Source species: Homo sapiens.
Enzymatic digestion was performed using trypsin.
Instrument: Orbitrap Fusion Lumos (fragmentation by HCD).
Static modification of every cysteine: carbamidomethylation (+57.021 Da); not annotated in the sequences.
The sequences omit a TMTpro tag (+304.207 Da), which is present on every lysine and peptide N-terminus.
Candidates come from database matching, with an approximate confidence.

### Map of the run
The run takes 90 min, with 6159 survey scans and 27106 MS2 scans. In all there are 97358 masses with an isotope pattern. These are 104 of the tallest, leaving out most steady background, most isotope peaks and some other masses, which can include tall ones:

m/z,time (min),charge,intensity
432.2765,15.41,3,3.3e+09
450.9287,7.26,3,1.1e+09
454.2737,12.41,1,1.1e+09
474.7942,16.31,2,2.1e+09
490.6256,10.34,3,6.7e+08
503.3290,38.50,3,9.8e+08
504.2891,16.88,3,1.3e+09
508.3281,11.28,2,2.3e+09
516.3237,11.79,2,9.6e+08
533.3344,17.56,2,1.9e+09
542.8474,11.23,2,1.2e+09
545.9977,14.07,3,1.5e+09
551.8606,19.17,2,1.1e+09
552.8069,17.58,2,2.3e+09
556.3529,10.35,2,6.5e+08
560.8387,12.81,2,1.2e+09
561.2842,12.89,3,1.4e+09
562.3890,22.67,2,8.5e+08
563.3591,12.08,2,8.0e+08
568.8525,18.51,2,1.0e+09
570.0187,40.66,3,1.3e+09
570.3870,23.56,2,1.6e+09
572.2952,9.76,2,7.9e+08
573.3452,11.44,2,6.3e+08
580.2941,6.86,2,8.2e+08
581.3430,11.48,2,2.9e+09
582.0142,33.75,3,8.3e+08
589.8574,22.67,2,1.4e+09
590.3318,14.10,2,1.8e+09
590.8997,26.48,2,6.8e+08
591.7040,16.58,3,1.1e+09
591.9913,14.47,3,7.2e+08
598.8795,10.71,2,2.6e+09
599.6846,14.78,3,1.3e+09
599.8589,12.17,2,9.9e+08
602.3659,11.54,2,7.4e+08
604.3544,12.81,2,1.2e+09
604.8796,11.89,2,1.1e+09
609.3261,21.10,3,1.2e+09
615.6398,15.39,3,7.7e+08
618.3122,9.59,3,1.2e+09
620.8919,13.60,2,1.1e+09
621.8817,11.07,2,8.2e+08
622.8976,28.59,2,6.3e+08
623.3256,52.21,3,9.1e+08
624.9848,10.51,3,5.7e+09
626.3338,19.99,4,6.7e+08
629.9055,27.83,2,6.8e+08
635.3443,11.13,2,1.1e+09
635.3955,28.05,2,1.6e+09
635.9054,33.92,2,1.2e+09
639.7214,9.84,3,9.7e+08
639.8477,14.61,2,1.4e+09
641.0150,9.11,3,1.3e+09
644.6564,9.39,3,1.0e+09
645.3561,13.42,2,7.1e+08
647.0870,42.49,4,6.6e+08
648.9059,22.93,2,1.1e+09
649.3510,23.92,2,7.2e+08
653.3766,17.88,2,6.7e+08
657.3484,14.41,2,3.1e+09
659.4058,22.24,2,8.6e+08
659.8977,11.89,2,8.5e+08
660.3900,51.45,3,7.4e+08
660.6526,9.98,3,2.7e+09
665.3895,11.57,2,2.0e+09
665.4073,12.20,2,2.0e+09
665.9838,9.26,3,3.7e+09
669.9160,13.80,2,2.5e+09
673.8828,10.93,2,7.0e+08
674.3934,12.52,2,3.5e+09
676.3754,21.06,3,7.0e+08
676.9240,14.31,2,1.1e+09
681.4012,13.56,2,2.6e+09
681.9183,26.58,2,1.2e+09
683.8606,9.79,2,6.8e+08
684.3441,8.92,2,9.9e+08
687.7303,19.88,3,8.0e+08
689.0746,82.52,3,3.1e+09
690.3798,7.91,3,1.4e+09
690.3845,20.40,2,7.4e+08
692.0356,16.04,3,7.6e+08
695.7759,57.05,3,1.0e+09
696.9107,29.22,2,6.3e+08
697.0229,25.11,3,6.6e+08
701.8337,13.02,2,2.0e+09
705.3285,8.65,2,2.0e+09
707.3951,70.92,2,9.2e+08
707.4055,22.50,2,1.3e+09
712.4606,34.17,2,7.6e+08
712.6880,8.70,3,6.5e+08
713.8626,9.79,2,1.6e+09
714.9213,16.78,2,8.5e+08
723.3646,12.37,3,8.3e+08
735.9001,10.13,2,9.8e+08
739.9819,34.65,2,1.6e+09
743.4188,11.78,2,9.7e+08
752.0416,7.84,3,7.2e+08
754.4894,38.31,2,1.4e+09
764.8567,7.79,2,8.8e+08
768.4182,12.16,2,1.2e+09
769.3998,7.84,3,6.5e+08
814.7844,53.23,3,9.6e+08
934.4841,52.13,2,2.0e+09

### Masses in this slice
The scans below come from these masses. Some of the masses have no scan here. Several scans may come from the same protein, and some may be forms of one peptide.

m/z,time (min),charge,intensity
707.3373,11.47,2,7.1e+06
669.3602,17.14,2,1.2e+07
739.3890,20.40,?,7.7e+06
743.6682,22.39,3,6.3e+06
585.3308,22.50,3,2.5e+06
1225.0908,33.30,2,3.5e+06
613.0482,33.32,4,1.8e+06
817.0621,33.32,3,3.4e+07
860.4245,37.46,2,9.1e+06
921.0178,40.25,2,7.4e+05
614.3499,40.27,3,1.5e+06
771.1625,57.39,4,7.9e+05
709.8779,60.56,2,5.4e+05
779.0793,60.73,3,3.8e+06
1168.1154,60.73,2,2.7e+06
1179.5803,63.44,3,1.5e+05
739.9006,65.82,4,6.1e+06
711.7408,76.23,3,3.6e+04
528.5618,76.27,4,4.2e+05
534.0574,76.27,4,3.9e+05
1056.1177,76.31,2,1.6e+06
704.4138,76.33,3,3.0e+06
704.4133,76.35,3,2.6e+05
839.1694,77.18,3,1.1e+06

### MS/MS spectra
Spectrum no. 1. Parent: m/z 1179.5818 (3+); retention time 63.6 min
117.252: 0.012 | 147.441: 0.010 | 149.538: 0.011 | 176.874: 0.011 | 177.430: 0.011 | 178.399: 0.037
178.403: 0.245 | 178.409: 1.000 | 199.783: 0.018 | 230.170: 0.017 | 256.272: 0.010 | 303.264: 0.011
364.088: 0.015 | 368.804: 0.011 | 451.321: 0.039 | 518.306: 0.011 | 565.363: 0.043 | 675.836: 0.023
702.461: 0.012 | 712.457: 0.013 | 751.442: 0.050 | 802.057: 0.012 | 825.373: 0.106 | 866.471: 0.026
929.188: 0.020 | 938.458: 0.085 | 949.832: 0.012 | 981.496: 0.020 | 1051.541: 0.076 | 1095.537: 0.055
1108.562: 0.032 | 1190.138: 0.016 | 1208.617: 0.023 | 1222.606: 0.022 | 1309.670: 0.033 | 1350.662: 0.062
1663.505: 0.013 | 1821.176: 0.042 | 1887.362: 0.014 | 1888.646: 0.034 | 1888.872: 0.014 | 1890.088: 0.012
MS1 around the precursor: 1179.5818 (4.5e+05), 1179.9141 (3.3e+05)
Candidates, best first: {"SACSDLLGNQPSSFSGSNLTLNDDWNK picked at isotope +1": "98%"}
From: Synaptojanin-1 (SYNJ1, O43426)
Annotated peaks:
y1 451.321
y2 565.363
y3 751.442
b5 825.373
y4 866.471
b6 938.458
y5 981.496
b7 1051.541
y6 1095.537
b8 1108.562
y7 1208.617
b9 1222.606
y8 1309.670
b10 1350.662

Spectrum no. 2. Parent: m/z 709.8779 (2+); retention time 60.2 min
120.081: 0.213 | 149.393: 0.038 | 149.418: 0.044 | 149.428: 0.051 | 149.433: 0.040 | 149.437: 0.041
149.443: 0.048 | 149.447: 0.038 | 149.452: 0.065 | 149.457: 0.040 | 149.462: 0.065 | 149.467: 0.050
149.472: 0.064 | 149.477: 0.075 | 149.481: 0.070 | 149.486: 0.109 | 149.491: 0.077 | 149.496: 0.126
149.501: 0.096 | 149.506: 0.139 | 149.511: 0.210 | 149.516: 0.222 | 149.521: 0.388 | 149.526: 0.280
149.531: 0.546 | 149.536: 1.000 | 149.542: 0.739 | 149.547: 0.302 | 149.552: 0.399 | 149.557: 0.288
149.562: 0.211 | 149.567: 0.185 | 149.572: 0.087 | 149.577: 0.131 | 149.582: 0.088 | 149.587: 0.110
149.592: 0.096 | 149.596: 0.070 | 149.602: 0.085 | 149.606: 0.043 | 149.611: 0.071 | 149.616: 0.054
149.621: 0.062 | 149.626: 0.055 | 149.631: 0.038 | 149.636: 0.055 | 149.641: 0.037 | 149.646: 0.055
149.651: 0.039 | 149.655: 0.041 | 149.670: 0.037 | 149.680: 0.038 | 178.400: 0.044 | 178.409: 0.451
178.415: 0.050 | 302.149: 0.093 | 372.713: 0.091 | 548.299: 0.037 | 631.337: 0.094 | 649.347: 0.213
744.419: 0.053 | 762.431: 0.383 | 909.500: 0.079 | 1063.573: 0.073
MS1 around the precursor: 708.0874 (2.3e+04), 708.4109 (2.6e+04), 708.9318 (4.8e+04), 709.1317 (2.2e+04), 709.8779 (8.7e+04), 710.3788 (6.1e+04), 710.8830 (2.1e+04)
Candidates, best first: {"DGATLFATVGY": "40%"}
From: Histone acetyltransferase type B catalytic subunit (HAT1, O14929), if the peptide is right
Annotated peaks:
F immonium 120.081
b3 548.299
b4-18 631.337
b4 649.347
b5-18 744.419
b5 762.431
b6 909.500
b8-18 1063.573

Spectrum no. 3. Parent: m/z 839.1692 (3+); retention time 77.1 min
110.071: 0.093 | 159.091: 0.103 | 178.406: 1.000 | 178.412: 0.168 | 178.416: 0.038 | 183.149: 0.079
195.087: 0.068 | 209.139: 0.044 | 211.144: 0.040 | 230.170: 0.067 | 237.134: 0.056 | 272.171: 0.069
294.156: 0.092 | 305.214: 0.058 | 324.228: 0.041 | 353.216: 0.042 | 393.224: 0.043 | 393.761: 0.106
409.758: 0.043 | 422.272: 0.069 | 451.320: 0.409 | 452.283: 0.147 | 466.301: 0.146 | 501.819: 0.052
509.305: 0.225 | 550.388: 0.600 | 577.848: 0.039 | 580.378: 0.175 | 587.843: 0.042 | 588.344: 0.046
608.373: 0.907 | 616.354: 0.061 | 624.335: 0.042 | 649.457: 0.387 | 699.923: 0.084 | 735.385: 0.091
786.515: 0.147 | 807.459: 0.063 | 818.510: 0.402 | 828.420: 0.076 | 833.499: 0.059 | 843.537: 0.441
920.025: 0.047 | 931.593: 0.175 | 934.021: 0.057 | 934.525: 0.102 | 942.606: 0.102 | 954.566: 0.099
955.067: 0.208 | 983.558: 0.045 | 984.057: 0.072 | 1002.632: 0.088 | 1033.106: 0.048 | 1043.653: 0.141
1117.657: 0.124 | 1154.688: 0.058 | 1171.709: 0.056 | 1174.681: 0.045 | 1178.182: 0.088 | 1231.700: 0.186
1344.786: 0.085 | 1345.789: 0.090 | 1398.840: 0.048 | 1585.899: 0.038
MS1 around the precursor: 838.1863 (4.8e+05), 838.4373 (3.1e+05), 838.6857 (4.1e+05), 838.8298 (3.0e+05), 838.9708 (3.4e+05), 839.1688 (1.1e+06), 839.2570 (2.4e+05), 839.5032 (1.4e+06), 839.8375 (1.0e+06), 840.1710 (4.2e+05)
Candidates, best first: {"FGVPIIADGGIQTVGHVVK": "99%"}
From: Inosine-5'-monophosphate dehydrogenase 1 (IMPDH1, P20839)
Annotated peaks:
H immonium 110.071
int(PI-28) 183.149
int(GH) 195.087
int(HV-28) 209.139
int(PI) 211.144
int(HV) 237.134
int(VGH) 294.156
intact tag 305.214
int(PII) 324.228
int(VGHV) 393.224
y4^2+ 393.761
y5^2+ 422.272
y1 451.320
b1 452.283
b2 509.305
y2 550.388
y8-17^2+ 577.848
a3 580.378
b3 608.373
y3 649.457
y11^2+ 699.923
y4 786.515
b5 818.510
prec-17^3+ 833.499
y5 843.537
b6 931.593
b16^2+ 934.021
b16^2+ 13C 934.525
y6 942.606
y16^2+ 954.566
y16^2+ 13C 955.067
b17^2+ 983.558
b17^2+ 13C 984.057
b7 1002.632
y7 1043.653
b8 1117.657
y8-17 1154.688
y8 1171.709
b9 1174.681
b10 1231.700
b11 1344.786
b11 13C 1345.789
y11 1398.840

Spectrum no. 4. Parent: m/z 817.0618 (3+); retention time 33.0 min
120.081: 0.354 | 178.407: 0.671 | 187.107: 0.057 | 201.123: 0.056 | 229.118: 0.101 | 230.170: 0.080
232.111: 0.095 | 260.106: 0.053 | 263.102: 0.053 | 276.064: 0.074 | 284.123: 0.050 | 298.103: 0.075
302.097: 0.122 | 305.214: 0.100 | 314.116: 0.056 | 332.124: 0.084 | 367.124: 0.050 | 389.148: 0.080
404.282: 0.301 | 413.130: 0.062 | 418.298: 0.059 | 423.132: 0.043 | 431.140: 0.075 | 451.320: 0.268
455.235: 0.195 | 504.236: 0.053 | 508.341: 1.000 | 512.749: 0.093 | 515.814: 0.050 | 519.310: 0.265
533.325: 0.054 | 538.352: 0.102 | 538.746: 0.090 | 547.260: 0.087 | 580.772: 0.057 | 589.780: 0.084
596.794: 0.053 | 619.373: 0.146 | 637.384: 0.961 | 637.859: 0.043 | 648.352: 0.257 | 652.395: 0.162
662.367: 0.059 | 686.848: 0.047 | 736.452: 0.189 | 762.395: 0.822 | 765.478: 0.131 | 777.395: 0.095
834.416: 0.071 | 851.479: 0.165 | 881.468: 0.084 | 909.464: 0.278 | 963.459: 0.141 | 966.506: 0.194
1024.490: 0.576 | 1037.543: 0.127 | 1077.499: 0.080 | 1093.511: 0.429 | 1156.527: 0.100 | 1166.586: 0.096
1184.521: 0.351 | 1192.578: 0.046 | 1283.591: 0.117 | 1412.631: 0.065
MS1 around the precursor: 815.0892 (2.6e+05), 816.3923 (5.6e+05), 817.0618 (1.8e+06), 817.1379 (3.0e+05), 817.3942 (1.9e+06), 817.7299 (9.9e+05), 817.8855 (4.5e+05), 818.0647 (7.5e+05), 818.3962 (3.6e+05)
Candidates, best first: {"VDENFDCVEADDVEGK": "99%"}
From: Histone acetyltransferase type B catalytic subunit (HAT1, O14929)
Annotated peaks:
F immonium 120.081
int(VE-28) 201.123
int(VE) 229.118
int(CV-28) 232.111
int(CV) 260.106
int(FD) 263.102
int(DC) 276.064
int(ADD) 302.097
intact tag 305.214
int(CVE) 389.148
b1 404.282
int(FDC) 423.132
int(EADD) 431.140
y1 451.320
y2 508.341
b2 519.310
y3-18 619.373
y3 637.384
b3 648.352
y4 736.452
b4 762.395
y5 851.479
a5 881.468
b5 909.464
y6 966.506
b6 1024.490
y7 1037.543
a7 1156.527
y8 1166.586
b7 1184.521
b8 1283.591
b9 1412.631

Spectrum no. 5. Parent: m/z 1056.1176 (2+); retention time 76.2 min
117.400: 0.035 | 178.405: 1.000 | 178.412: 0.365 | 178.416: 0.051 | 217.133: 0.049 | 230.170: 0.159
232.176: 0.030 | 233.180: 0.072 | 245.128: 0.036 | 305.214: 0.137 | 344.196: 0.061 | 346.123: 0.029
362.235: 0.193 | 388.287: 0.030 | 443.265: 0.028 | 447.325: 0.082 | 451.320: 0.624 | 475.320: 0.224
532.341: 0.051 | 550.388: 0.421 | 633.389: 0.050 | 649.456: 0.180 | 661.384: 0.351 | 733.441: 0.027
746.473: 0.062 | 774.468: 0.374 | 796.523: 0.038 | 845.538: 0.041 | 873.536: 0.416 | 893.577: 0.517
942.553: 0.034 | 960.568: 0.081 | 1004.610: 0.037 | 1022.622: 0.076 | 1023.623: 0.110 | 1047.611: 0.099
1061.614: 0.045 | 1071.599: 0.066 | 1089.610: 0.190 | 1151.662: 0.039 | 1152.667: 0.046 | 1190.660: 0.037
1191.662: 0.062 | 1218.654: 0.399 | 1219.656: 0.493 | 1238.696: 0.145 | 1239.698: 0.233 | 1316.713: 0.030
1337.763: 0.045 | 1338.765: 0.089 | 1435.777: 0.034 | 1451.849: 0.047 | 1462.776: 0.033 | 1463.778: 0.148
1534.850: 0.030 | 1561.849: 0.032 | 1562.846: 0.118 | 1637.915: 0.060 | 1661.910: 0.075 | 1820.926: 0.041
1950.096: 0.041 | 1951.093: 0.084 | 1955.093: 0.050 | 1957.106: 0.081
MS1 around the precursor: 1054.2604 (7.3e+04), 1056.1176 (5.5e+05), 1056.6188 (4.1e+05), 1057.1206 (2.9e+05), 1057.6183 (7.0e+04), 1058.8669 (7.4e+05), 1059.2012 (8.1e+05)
Candidates, best first: {"GIGELVSEEPFVVK": "99%"}
From: Exonuclease 3'-5' domain-containing protein 2 (EXD2, Q9NVH0)
Annotated peaks:
int(PF-28) 217.133
int(PF) 245.128
intact tag 305.214
int(PFV) 344.196
int(SEE) 346.123
b1 362.235
int(PFVV) 443.265
a2 447.325
y1 451.320
b2 475.320
b3 532.341
y2 550.388
a4 633.389
y3 649.456
b4 661.384
a5 746.473
b5 774.468
y4 796.523
a6 845.538
b6 873.536
y5 893.577
b7-18 942.553
b7 960.568
y6-18 1004.610
y6 1022.622
prec-17^2+ 1047.611
a8 1061.614
b8-18 1071.599
b8 1089.610
y7 1151.662
y7 13C 1152.667
a9 1190.660
b9 1218.654
b9 13C 1219.656
y8 1238.696
y9 1337.763
b11 1462.776
b12 1561.849

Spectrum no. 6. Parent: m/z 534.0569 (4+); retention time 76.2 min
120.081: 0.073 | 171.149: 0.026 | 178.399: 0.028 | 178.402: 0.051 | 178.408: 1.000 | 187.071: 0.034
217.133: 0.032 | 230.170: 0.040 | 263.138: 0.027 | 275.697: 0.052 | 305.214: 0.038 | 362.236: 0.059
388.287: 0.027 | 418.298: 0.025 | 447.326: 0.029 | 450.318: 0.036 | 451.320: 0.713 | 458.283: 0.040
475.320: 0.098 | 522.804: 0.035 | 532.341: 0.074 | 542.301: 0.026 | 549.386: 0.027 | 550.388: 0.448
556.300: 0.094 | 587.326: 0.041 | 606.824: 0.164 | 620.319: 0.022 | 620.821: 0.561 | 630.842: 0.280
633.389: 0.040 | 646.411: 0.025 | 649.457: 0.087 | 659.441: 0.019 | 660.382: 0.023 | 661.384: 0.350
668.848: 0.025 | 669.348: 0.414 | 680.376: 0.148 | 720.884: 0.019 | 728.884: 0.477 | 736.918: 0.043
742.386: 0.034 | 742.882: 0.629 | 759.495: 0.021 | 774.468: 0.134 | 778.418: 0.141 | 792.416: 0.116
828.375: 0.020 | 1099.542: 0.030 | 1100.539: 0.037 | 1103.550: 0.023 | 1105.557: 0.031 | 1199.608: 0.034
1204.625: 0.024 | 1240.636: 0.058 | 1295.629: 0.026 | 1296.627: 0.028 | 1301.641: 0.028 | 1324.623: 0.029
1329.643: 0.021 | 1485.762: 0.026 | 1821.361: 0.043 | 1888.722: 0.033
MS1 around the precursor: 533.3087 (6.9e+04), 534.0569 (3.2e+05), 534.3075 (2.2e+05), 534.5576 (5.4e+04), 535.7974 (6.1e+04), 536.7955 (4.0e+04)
Relative to scan 5, the neutral mass is about 21.98 Da heavier. Recurring here: scan 5's b1, b2, b3, b4, b5, y1, y2 and y3. Shifted by that mass: that scan's b9 to 1240.636.
Candidates, best first: {"GIGELVSEEPFVVK, carrying a sodium ion in place of a proton (+21.982 Da) at an undetermined site": "90%"}
From: Exonuclease 3'-5' domain-containing protein 2 (EXD2, Q9NVH0)
Annotated peaks:
F immonium 120.081
y2^2+ 275.697
intact tag 305.214
b1 362.236
a2 447.326
y1 451.320
b2 475.320
b3 532.341
y2 550.388
y7^2+ 587.326
y8^2+ 630.842
a4 633.389
y3 649.457
b4 661.384
y9^2+ 680.376
y10^2+ 736.918
b5 774.468
b9 1240.636

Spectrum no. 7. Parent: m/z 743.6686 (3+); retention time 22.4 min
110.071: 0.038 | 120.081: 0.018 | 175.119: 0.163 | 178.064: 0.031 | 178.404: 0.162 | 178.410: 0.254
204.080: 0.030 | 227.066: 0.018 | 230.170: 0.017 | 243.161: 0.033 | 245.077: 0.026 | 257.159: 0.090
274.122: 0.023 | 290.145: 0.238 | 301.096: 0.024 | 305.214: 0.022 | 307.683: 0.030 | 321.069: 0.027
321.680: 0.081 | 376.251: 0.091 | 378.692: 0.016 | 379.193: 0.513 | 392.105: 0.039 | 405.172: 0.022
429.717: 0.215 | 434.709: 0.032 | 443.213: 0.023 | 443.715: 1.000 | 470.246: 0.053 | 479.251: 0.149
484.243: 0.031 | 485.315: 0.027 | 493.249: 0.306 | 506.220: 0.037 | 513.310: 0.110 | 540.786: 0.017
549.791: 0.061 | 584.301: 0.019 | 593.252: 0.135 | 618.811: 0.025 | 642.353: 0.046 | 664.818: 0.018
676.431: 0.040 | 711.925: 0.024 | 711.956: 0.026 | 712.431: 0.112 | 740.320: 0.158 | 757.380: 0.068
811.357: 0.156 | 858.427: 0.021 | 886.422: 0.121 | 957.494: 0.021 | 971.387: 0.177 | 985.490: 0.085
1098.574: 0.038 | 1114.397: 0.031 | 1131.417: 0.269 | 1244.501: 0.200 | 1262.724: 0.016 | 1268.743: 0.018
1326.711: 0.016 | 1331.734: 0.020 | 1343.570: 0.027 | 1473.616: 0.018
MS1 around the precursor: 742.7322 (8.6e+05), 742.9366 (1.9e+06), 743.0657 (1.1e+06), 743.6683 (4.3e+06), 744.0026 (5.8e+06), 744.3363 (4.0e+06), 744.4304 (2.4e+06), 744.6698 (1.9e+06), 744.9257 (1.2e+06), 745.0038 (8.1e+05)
Candidates, best first: {"AHEDEVLCCAFSTDDR": "99%"}
From: Apoptotic protease-activating factor 1 (APAF1, O14727)
Annotated peaks:
H immonium 110.071
F immonium 120.081
y1 175.119
int(ED-18) 227.066
int(ED) 245.077
b2^2+ 257.159
int(LC) 274.122
y2 290.145
intact tag 305.214
int(CC) 321.069
b3^2+ 321.680
b1 376.251
b4^2+ 379.193
int(CCA) 392.105
y3 405.172
b5-18^2+ 434.709
b5^2+ 443.715
b6-18^2+ 484.243
a2 485.315
b6^2+ 493.249
y4 506.220
b2 513.310
b7-18^2+ 540.786
b7^2+ 549.791
y5 593.252
b3 642.353
y6 740.320
b4 757.380
y7 811.357
a5 858.427
b5 886.422
a6 957.494
y8 971.387
b6 985.490
b7 1098.574
y9-17 1114.397
y9 1131.417
y10 1244.501
y11 1343.570

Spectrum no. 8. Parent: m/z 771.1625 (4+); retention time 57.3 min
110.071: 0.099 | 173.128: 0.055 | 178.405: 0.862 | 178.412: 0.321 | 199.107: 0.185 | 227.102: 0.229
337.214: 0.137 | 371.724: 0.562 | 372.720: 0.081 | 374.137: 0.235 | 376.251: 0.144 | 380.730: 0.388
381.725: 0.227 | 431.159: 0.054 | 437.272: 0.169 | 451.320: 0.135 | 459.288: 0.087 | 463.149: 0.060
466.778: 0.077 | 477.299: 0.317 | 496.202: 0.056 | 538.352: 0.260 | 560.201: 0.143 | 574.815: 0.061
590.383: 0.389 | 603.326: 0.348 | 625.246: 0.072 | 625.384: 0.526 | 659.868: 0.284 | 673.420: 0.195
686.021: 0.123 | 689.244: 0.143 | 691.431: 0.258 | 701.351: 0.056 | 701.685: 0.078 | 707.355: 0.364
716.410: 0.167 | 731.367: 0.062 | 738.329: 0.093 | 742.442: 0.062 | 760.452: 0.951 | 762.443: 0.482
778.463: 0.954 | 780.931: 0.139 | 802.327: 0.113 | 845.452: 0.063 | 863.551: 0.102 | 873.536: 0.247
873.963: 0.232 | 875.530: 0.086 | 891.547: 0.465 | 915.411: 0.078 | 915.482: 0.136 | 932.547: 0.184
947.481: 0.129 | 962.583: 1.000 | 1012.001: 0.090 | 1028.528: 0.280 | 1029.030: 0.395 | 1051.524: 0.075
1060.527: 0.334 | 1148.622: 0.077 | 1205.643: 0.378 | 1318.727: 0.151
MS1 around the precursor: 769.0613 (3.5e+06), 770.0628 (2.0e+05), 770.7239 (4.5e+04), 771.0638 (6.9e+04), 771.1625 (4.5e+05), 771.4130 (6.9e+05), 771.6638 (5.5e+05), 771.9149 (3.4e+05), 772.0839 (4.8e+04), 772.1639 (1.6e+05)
Candidates, best first: {"ATLTSLAPEM[Oxidation]GEELLGSEGIHSSK": "99%"}
From: E3 ubiquitin-protein ligase RNF169 (RNF169, Q8NCN4)
Annotated peaks:
H immonium 110.071
int(PE-28) 199.107
int(PE) 227.102
y4-18^2+ 372.720
int(PEM[Oxidation]) 374.137
b1 376.251
y4^2+ 381.725
int(PEM[Oxidation]G) 431.159
y1 451.320
b2-18 459.288
int(EM[Oxidation]GE) 463.149
y6^2+ 466.778
b2 477.299
y2 538.352
int(PEM[Oxidation]GE) 560.201
y8^2+ 574.815
b3 590.383
y9^2+ 603.326
y3 625.384
y10^2+ 659.868
b4-18 673.420
int(PEM[Oxidation]GEE) 689.244
b4 691.431
y17^3+ 707.355
y11^2+ 716.410
b5-18 760.452
y4 762.443
b5 778.463
y12^2+ 780.931
y13^2+ 845.452
a6 863.551
b6-18 873.536
y14^2+ 873.963
y5 875.530
b6 891.547
y15-64^2+ 915.482
y6 932.547
y15^2+ 947.481
b7 962.583
y16^2+ 1012.001
y17-64^2+ 1028.528
y17-64^2+ 13C 1029.030
y17-18^2+ 1051.524
y17^2+ 1060.527
y8 1148.622
y9 1205.643
y10 1318.727

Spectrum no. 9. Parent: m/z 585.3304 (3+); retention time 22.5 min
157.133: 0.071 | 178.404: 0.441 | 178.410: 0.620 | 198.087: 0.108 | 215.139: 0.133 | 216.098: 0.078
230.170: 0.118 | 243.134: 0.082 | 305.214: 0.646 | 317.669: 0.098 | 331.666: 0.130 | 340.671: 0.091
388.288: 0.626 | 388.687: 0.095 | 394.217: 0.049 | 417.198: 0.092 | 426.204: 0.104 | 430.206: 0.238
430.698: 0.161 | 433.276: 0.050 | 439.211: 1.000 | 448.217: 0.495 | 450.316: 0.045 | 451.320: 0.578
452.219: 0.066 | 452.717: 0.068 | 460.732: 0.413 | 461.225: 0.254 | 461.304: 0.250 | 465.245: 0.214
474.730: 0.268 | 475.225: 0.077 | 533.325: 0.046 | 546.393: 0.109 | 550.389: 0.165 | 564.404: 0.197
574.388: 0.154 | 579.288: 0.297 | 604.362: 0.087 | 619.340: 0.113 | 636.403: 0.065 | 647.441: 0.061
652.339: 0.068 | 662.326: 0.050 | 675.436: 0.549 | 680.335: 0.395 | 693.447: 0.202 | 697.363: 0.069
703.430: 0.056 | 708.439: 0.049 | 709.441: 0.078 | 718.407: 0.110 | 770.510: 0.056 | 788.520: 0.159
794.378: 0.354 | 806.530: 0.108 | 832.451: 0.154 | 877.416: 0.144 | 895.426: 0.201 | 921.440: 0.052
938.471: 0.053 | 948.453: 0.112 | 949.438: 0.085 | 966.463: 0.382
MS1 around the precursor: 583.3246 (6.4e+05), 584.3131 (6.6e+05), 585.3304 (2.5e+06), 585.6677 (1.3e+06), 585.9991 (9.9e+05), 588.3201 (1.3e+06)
Candidates, best first: unknown

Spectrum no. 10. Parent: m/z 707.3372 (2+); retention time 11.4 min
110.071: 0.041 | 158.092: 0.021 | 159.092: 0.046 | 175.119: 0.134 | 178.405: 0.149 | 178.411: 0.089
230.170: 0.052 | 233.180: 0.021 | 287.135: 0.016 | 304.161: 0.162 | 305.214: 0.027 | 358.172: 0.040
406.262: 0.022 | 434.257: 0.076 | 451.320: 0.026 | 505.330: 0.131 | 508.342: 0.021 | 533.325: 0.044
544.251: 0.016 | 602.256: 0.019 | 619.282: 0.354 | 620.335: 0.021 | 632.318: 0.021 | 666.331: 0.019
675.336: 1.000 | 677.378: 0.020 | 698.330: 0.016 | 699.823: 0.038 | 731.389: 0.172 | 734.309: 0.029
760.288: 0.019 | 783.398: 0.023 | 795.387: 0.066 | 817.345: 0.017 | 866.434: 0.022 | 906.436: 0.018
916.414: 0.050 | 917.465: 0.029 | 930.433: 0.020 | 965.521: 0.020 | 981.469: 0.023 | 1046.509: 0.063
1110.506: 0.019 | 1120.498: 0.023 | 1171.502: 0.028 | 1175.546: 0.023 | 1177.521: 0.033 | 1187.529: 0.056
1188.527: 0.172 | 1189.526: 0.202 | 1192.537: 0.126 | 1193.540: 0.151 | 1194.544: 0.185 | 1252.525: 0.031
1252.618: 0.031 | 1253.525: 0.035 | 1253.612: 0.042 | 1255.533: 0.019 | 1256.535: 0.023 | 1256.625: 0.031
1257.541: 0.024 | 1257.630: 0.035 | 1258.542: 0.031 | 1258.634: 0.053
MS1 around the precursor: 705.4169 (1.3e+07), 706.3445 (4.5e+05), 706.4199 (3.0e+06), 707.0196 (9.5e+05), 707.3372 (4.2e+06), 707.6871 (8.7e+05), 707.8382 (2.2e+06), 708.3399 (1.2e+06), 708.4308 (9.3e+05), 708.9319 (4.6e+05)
Candidates, best first: {"EVM[Oxidation]DWEER": "99%"}
From: Mitogen-activated protein kinase 9 (MAPK9, P45984)
Annotated peaks:
y1-17 158.092
W immonium 159.092
y1 175.119
y2-17 287.135
y2 304.161
intact tag 305.214
a1 406.262
b1 434.257
a2 505.330
b2 533.325
y4-17 602.256
y4 619.282
prec-64^2+ 675.336
prec-18^2+ 698.330
b4-64 731.389
y5 734.309
b4 795.387
y6-64 817.345
y7-64 916.414
b5-64 917.465
b5 981.469
b6-64 1046.509
b6 1110.506
b7-64 1175.546

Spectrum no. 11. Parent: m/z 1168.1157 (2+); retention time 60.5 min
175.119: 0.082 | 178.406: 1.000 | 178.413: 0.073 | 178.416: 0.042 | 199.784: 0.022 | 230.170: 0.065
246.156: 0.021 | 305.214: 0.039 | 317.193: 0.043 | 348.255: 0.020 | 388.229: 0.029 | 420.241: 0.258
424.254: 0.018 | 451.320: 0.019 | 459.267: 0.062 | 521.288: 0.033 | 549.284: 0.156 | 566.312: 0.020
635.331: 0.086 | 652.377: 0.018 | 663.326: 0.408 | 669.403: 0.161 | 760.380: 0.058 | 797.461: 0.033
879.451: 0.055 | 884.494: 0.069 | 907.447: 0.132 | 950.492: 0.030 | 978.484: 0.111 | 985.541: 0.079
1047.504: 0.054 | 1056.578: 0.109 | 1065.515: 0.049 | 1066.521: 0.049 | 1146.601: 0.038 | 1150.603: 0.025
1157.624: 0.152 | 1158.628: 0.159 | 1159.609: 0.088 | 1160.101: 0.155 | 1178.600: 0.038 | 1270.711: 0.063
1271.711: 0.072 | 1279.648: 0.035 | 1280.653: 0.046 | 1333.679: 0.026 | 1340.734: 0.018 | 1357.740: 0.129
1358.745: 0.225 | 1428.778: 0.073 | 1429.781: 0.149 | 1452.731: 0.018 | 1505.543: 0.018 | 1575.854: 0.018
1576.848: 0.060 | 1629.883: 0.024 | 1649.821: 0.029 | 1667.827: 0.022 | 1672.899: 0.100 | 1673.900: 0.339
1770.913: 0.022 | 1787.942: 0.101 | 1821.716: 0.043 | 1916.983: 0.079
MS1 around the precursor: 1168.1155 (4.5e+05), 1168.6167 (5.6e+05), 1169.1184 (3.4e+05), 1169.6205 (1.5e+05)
Candidates, best first: {"DENPFASLTATSQPIAAAAR": "99%"}
From: Ubiquitin conjugation factor E4 B (UBE4B, O95155)
Annotated peaks:
y1 175.119
y2 246.156
intact tag 305.214
y3 317.193
y4 388.229
b1 420.241
int(PIAAA) 424.254
y5 459.267
a2 521.288
b2 549.284
a3 635.331
y7-17 652.377
b3 663.326
y7 669.403
b4 760.380
y8 797.461
a5 879.451
y9 884.494
b5 907.447
a6 950.492
b6 978.484
y10 985.541
b7-18 1047.504
y11 1056.578
b7 1065.515
b7 13C 1066.521
a8 1150.603
y12 1157.624
y12 13C 1158.628
prec-17^2+ 1159.609
prec-17^2+ 13C 1160.101
b8 1178.600
y13 1270.711
y13 13C 1271.711
b9 1279.648
b9 13C 1280.653
y14 1357.740
y15 1428.778
y16 1575.854
y17 1672.899

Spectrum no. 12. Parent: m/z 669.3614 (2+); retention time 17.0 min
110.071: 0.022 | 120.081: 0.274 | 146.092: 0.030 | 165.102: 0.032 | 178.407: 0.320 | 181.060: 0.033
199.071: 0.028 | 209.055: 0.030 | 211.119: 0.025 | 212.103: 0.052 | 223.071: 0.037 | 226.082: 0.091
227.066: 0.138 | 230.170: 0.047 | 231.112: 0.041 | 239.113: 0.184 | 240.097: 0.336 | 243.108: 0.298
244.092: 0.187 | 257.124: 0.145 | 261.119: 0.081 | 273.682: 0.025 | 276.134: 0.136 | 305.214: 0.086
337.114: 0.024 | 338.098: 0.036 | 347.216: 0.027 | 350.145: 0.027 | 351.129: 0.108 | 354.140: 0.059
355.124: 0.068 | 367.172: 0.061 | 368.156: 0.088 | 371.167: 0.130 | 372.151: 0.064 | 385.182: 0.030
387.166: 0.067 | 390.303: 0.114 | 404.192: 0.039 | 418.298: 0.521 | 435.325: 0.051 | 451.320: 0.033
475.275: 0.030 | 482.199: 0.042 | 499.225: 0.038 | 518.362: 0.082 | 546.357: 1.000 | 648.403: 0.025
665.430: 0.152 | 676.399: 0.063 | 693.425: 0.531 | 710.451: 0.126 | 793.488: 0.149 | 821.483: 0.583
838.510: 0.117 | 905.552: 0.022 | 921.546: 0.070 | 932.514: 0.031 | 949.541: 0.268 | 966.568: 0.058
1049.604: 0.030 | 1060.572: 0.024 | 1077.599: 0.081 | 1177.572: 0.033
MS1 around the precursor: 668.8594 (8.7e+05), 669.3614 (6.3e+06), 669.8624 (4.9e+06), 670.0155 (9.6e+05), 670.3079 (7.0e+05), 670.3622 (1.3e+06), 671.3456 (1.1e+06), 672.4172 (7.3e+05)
Candidates, best first: {"LQFQQQQN": "99%"}
From: Zinc finger CCCH domain-containing protein 14 (ZC3H14, Q6PJT7)
Annotated peaks:
F immonium 120.081
y2-18 243.108
y2-17 244.092
int(QQ) 257.124
y2 261.119
int(QF) 276.134
intact tag 305.214
y3-18 371.167
y3-17 372.151
int(QQQ) 385.182
a1 390.303
int(QFQ) 404.192
b1 418.298
y4-18 499.225
a2 518.362
b2 546.357
a3 665.430
b3-17 676.399
b3 693.425
a4 793.488
b4 821.483
a5 921.546
b5-17 932.514
b5 949.541
a6 1049.604
b6-17 1060.572
b6 1077.599

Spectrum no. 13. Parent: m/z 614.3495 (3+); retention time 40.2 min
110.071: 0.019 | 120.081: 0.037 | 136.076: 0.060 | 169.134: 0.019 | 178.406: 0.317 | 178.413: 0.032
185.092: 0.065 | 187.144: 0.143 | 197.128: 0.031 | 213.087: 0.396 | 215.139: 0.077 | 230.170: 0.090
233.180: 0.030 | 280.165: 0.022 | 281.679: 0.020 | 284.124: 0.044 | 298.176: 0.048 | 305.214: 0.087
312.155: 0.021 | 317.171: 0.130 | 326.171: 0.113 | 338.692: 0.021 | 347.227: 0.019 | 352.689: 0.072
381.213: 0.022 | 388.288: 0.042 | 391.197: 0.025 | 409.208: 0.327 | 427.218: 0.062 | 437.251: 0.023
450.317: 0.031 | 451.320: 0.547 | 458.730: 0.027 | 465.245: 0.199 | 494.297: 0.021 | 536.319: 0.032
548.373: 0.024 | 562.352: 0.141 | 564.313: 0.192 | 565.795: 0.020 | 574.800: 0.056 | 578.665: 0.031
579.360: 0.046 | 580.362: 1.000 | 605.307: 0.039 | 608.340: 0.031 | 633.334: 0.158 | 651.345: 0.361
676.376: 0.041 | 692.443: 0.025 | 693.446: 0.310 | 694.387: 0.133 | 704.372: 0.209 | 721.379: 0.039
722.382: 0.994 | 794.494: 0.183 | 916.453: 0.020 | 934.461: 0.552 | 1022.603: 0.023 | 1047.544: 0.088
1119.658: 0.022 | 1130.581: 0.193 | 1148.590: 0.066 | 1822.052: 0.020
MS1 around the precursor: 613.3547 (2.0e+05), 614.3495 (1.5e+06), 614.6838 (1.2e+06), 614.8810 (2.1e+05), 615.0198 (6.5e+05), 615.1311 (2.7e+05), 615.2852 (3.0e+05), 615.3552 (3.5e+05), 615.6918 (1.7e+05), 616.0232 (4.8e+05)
Candidates, best first: {"CVSAPDLTIEK": "99%"}
From: E3 ubiquitin-protein ligase RNF169 (RNF169, Q8NCN4)
Annotated peaks:
int(PD-28) 185.092
int(LT-28) 187.144
int(LT-18) 197.128
int(PD) 213.087
int(LT) 215.139
y2-18^2+ 281.679
int(APD) 284.124
intact tag 305.214
int(PDL) 326.171
y3^2+ 347.227
int(PDLT) 427.218
a1 437.251
y1 451.320
b1 465.245
a2 536.319
y2-18 562.352
b2 564.313
y2 580.362
prec-18^3+ 608.340
b3-18 633.334
b3 651.345
y3 693.446
a4 694.387
b4-18 704.372
b4 722.382
y4 794.494
b6-18 916.453
b6 934.461
y6 1022.603
b7 1047.544
y7 1119.658
b8-18 1130.581
b8 1148.590

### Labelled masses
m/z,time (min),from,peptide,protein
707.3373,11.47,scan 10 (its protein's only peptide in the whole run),EVM[Oxidation]DWEER,MAPK9 (rests on one peptide)
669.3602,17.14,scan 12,LQFQQQQN,ZC3H14
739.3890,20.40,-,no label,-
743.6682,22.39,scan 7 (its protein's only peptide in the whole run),AHEDEVLCCAFSTDDR,APAF1 (rests on one peptide)
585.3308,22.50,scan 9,no label,-
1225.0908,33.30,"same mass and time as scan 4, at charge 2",VDENFDCVEADDVEGK,HAT1
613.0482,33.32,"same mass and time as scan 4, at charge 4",VDENFDCVEADDVEGK,HAT1
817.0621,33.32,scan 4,VDENFDCVEADDVEGK,HAT1
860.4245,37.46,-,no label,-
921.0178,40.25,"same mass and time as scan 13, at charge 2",CVSAPDLTIEK,RNF169
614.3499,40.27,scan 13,CVSAPDLTIEK,RNF169
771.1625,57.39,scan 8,ATLTSLAPEM[Oxidation]GEELLGSEGIHSSK,RNF169
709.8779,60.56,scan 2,DGATLFATVGY (only a guess),"HAT1, if the peptide is right"
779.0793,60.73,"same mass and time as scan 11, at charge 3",DENPFASLTATSQPIAAAAR,UBE4B
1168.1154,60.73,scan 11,DENPFASLTATSQPIAAAAR,UBE4B
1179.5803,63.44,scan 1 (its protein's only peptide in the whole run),SACSDLLGNQPSSFSGSNLTLNDDWNK picked at isotope +1,SYNJ1 (rests on one peptide)
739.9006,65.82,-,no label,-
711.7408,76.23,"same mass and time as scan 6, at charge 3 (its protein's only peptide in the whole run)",GIGELVSEEPFVVK + a sodium ion in place of a proton (+21.982 Da) (site open),EXD2 (rests on one peptide)
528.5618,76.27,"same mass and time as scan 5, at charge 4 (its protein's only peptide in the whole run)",GIGELVSEEPFVVK,EXD2 (rests on one peptide)
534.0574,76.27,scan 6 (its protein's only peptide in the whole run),"GIGELVSEEPFVVK, carrying a sodium ion in place of a proton (+21.982 Da) at an undetermined site",EXD2 (rests on one peptide)
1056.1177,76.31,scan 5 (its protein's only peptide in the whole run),GIGELVSEEPFVVK,EXD2 (rests on one peptide)
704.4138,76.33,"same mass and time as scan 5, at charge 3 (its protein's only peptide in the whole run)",GIGELVSEEPFVVK,EXD2 (rests on one peptide)
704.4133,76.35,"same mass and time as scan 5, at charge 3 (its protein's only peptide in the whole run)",GIGELVSEEPFVVK,EXD2 (rests on one peptide)
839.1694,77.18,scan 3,FGVPIIADGGIQTVGHVVK,IMPDH1

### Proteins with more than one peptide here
- Scans 8 and 13: 2 peptides of E3 ubiquitin-protein ligase RNF169 (RNF169, Q8NCN4). These scans cover residues 337-347 and 450-473 of its 708 residues.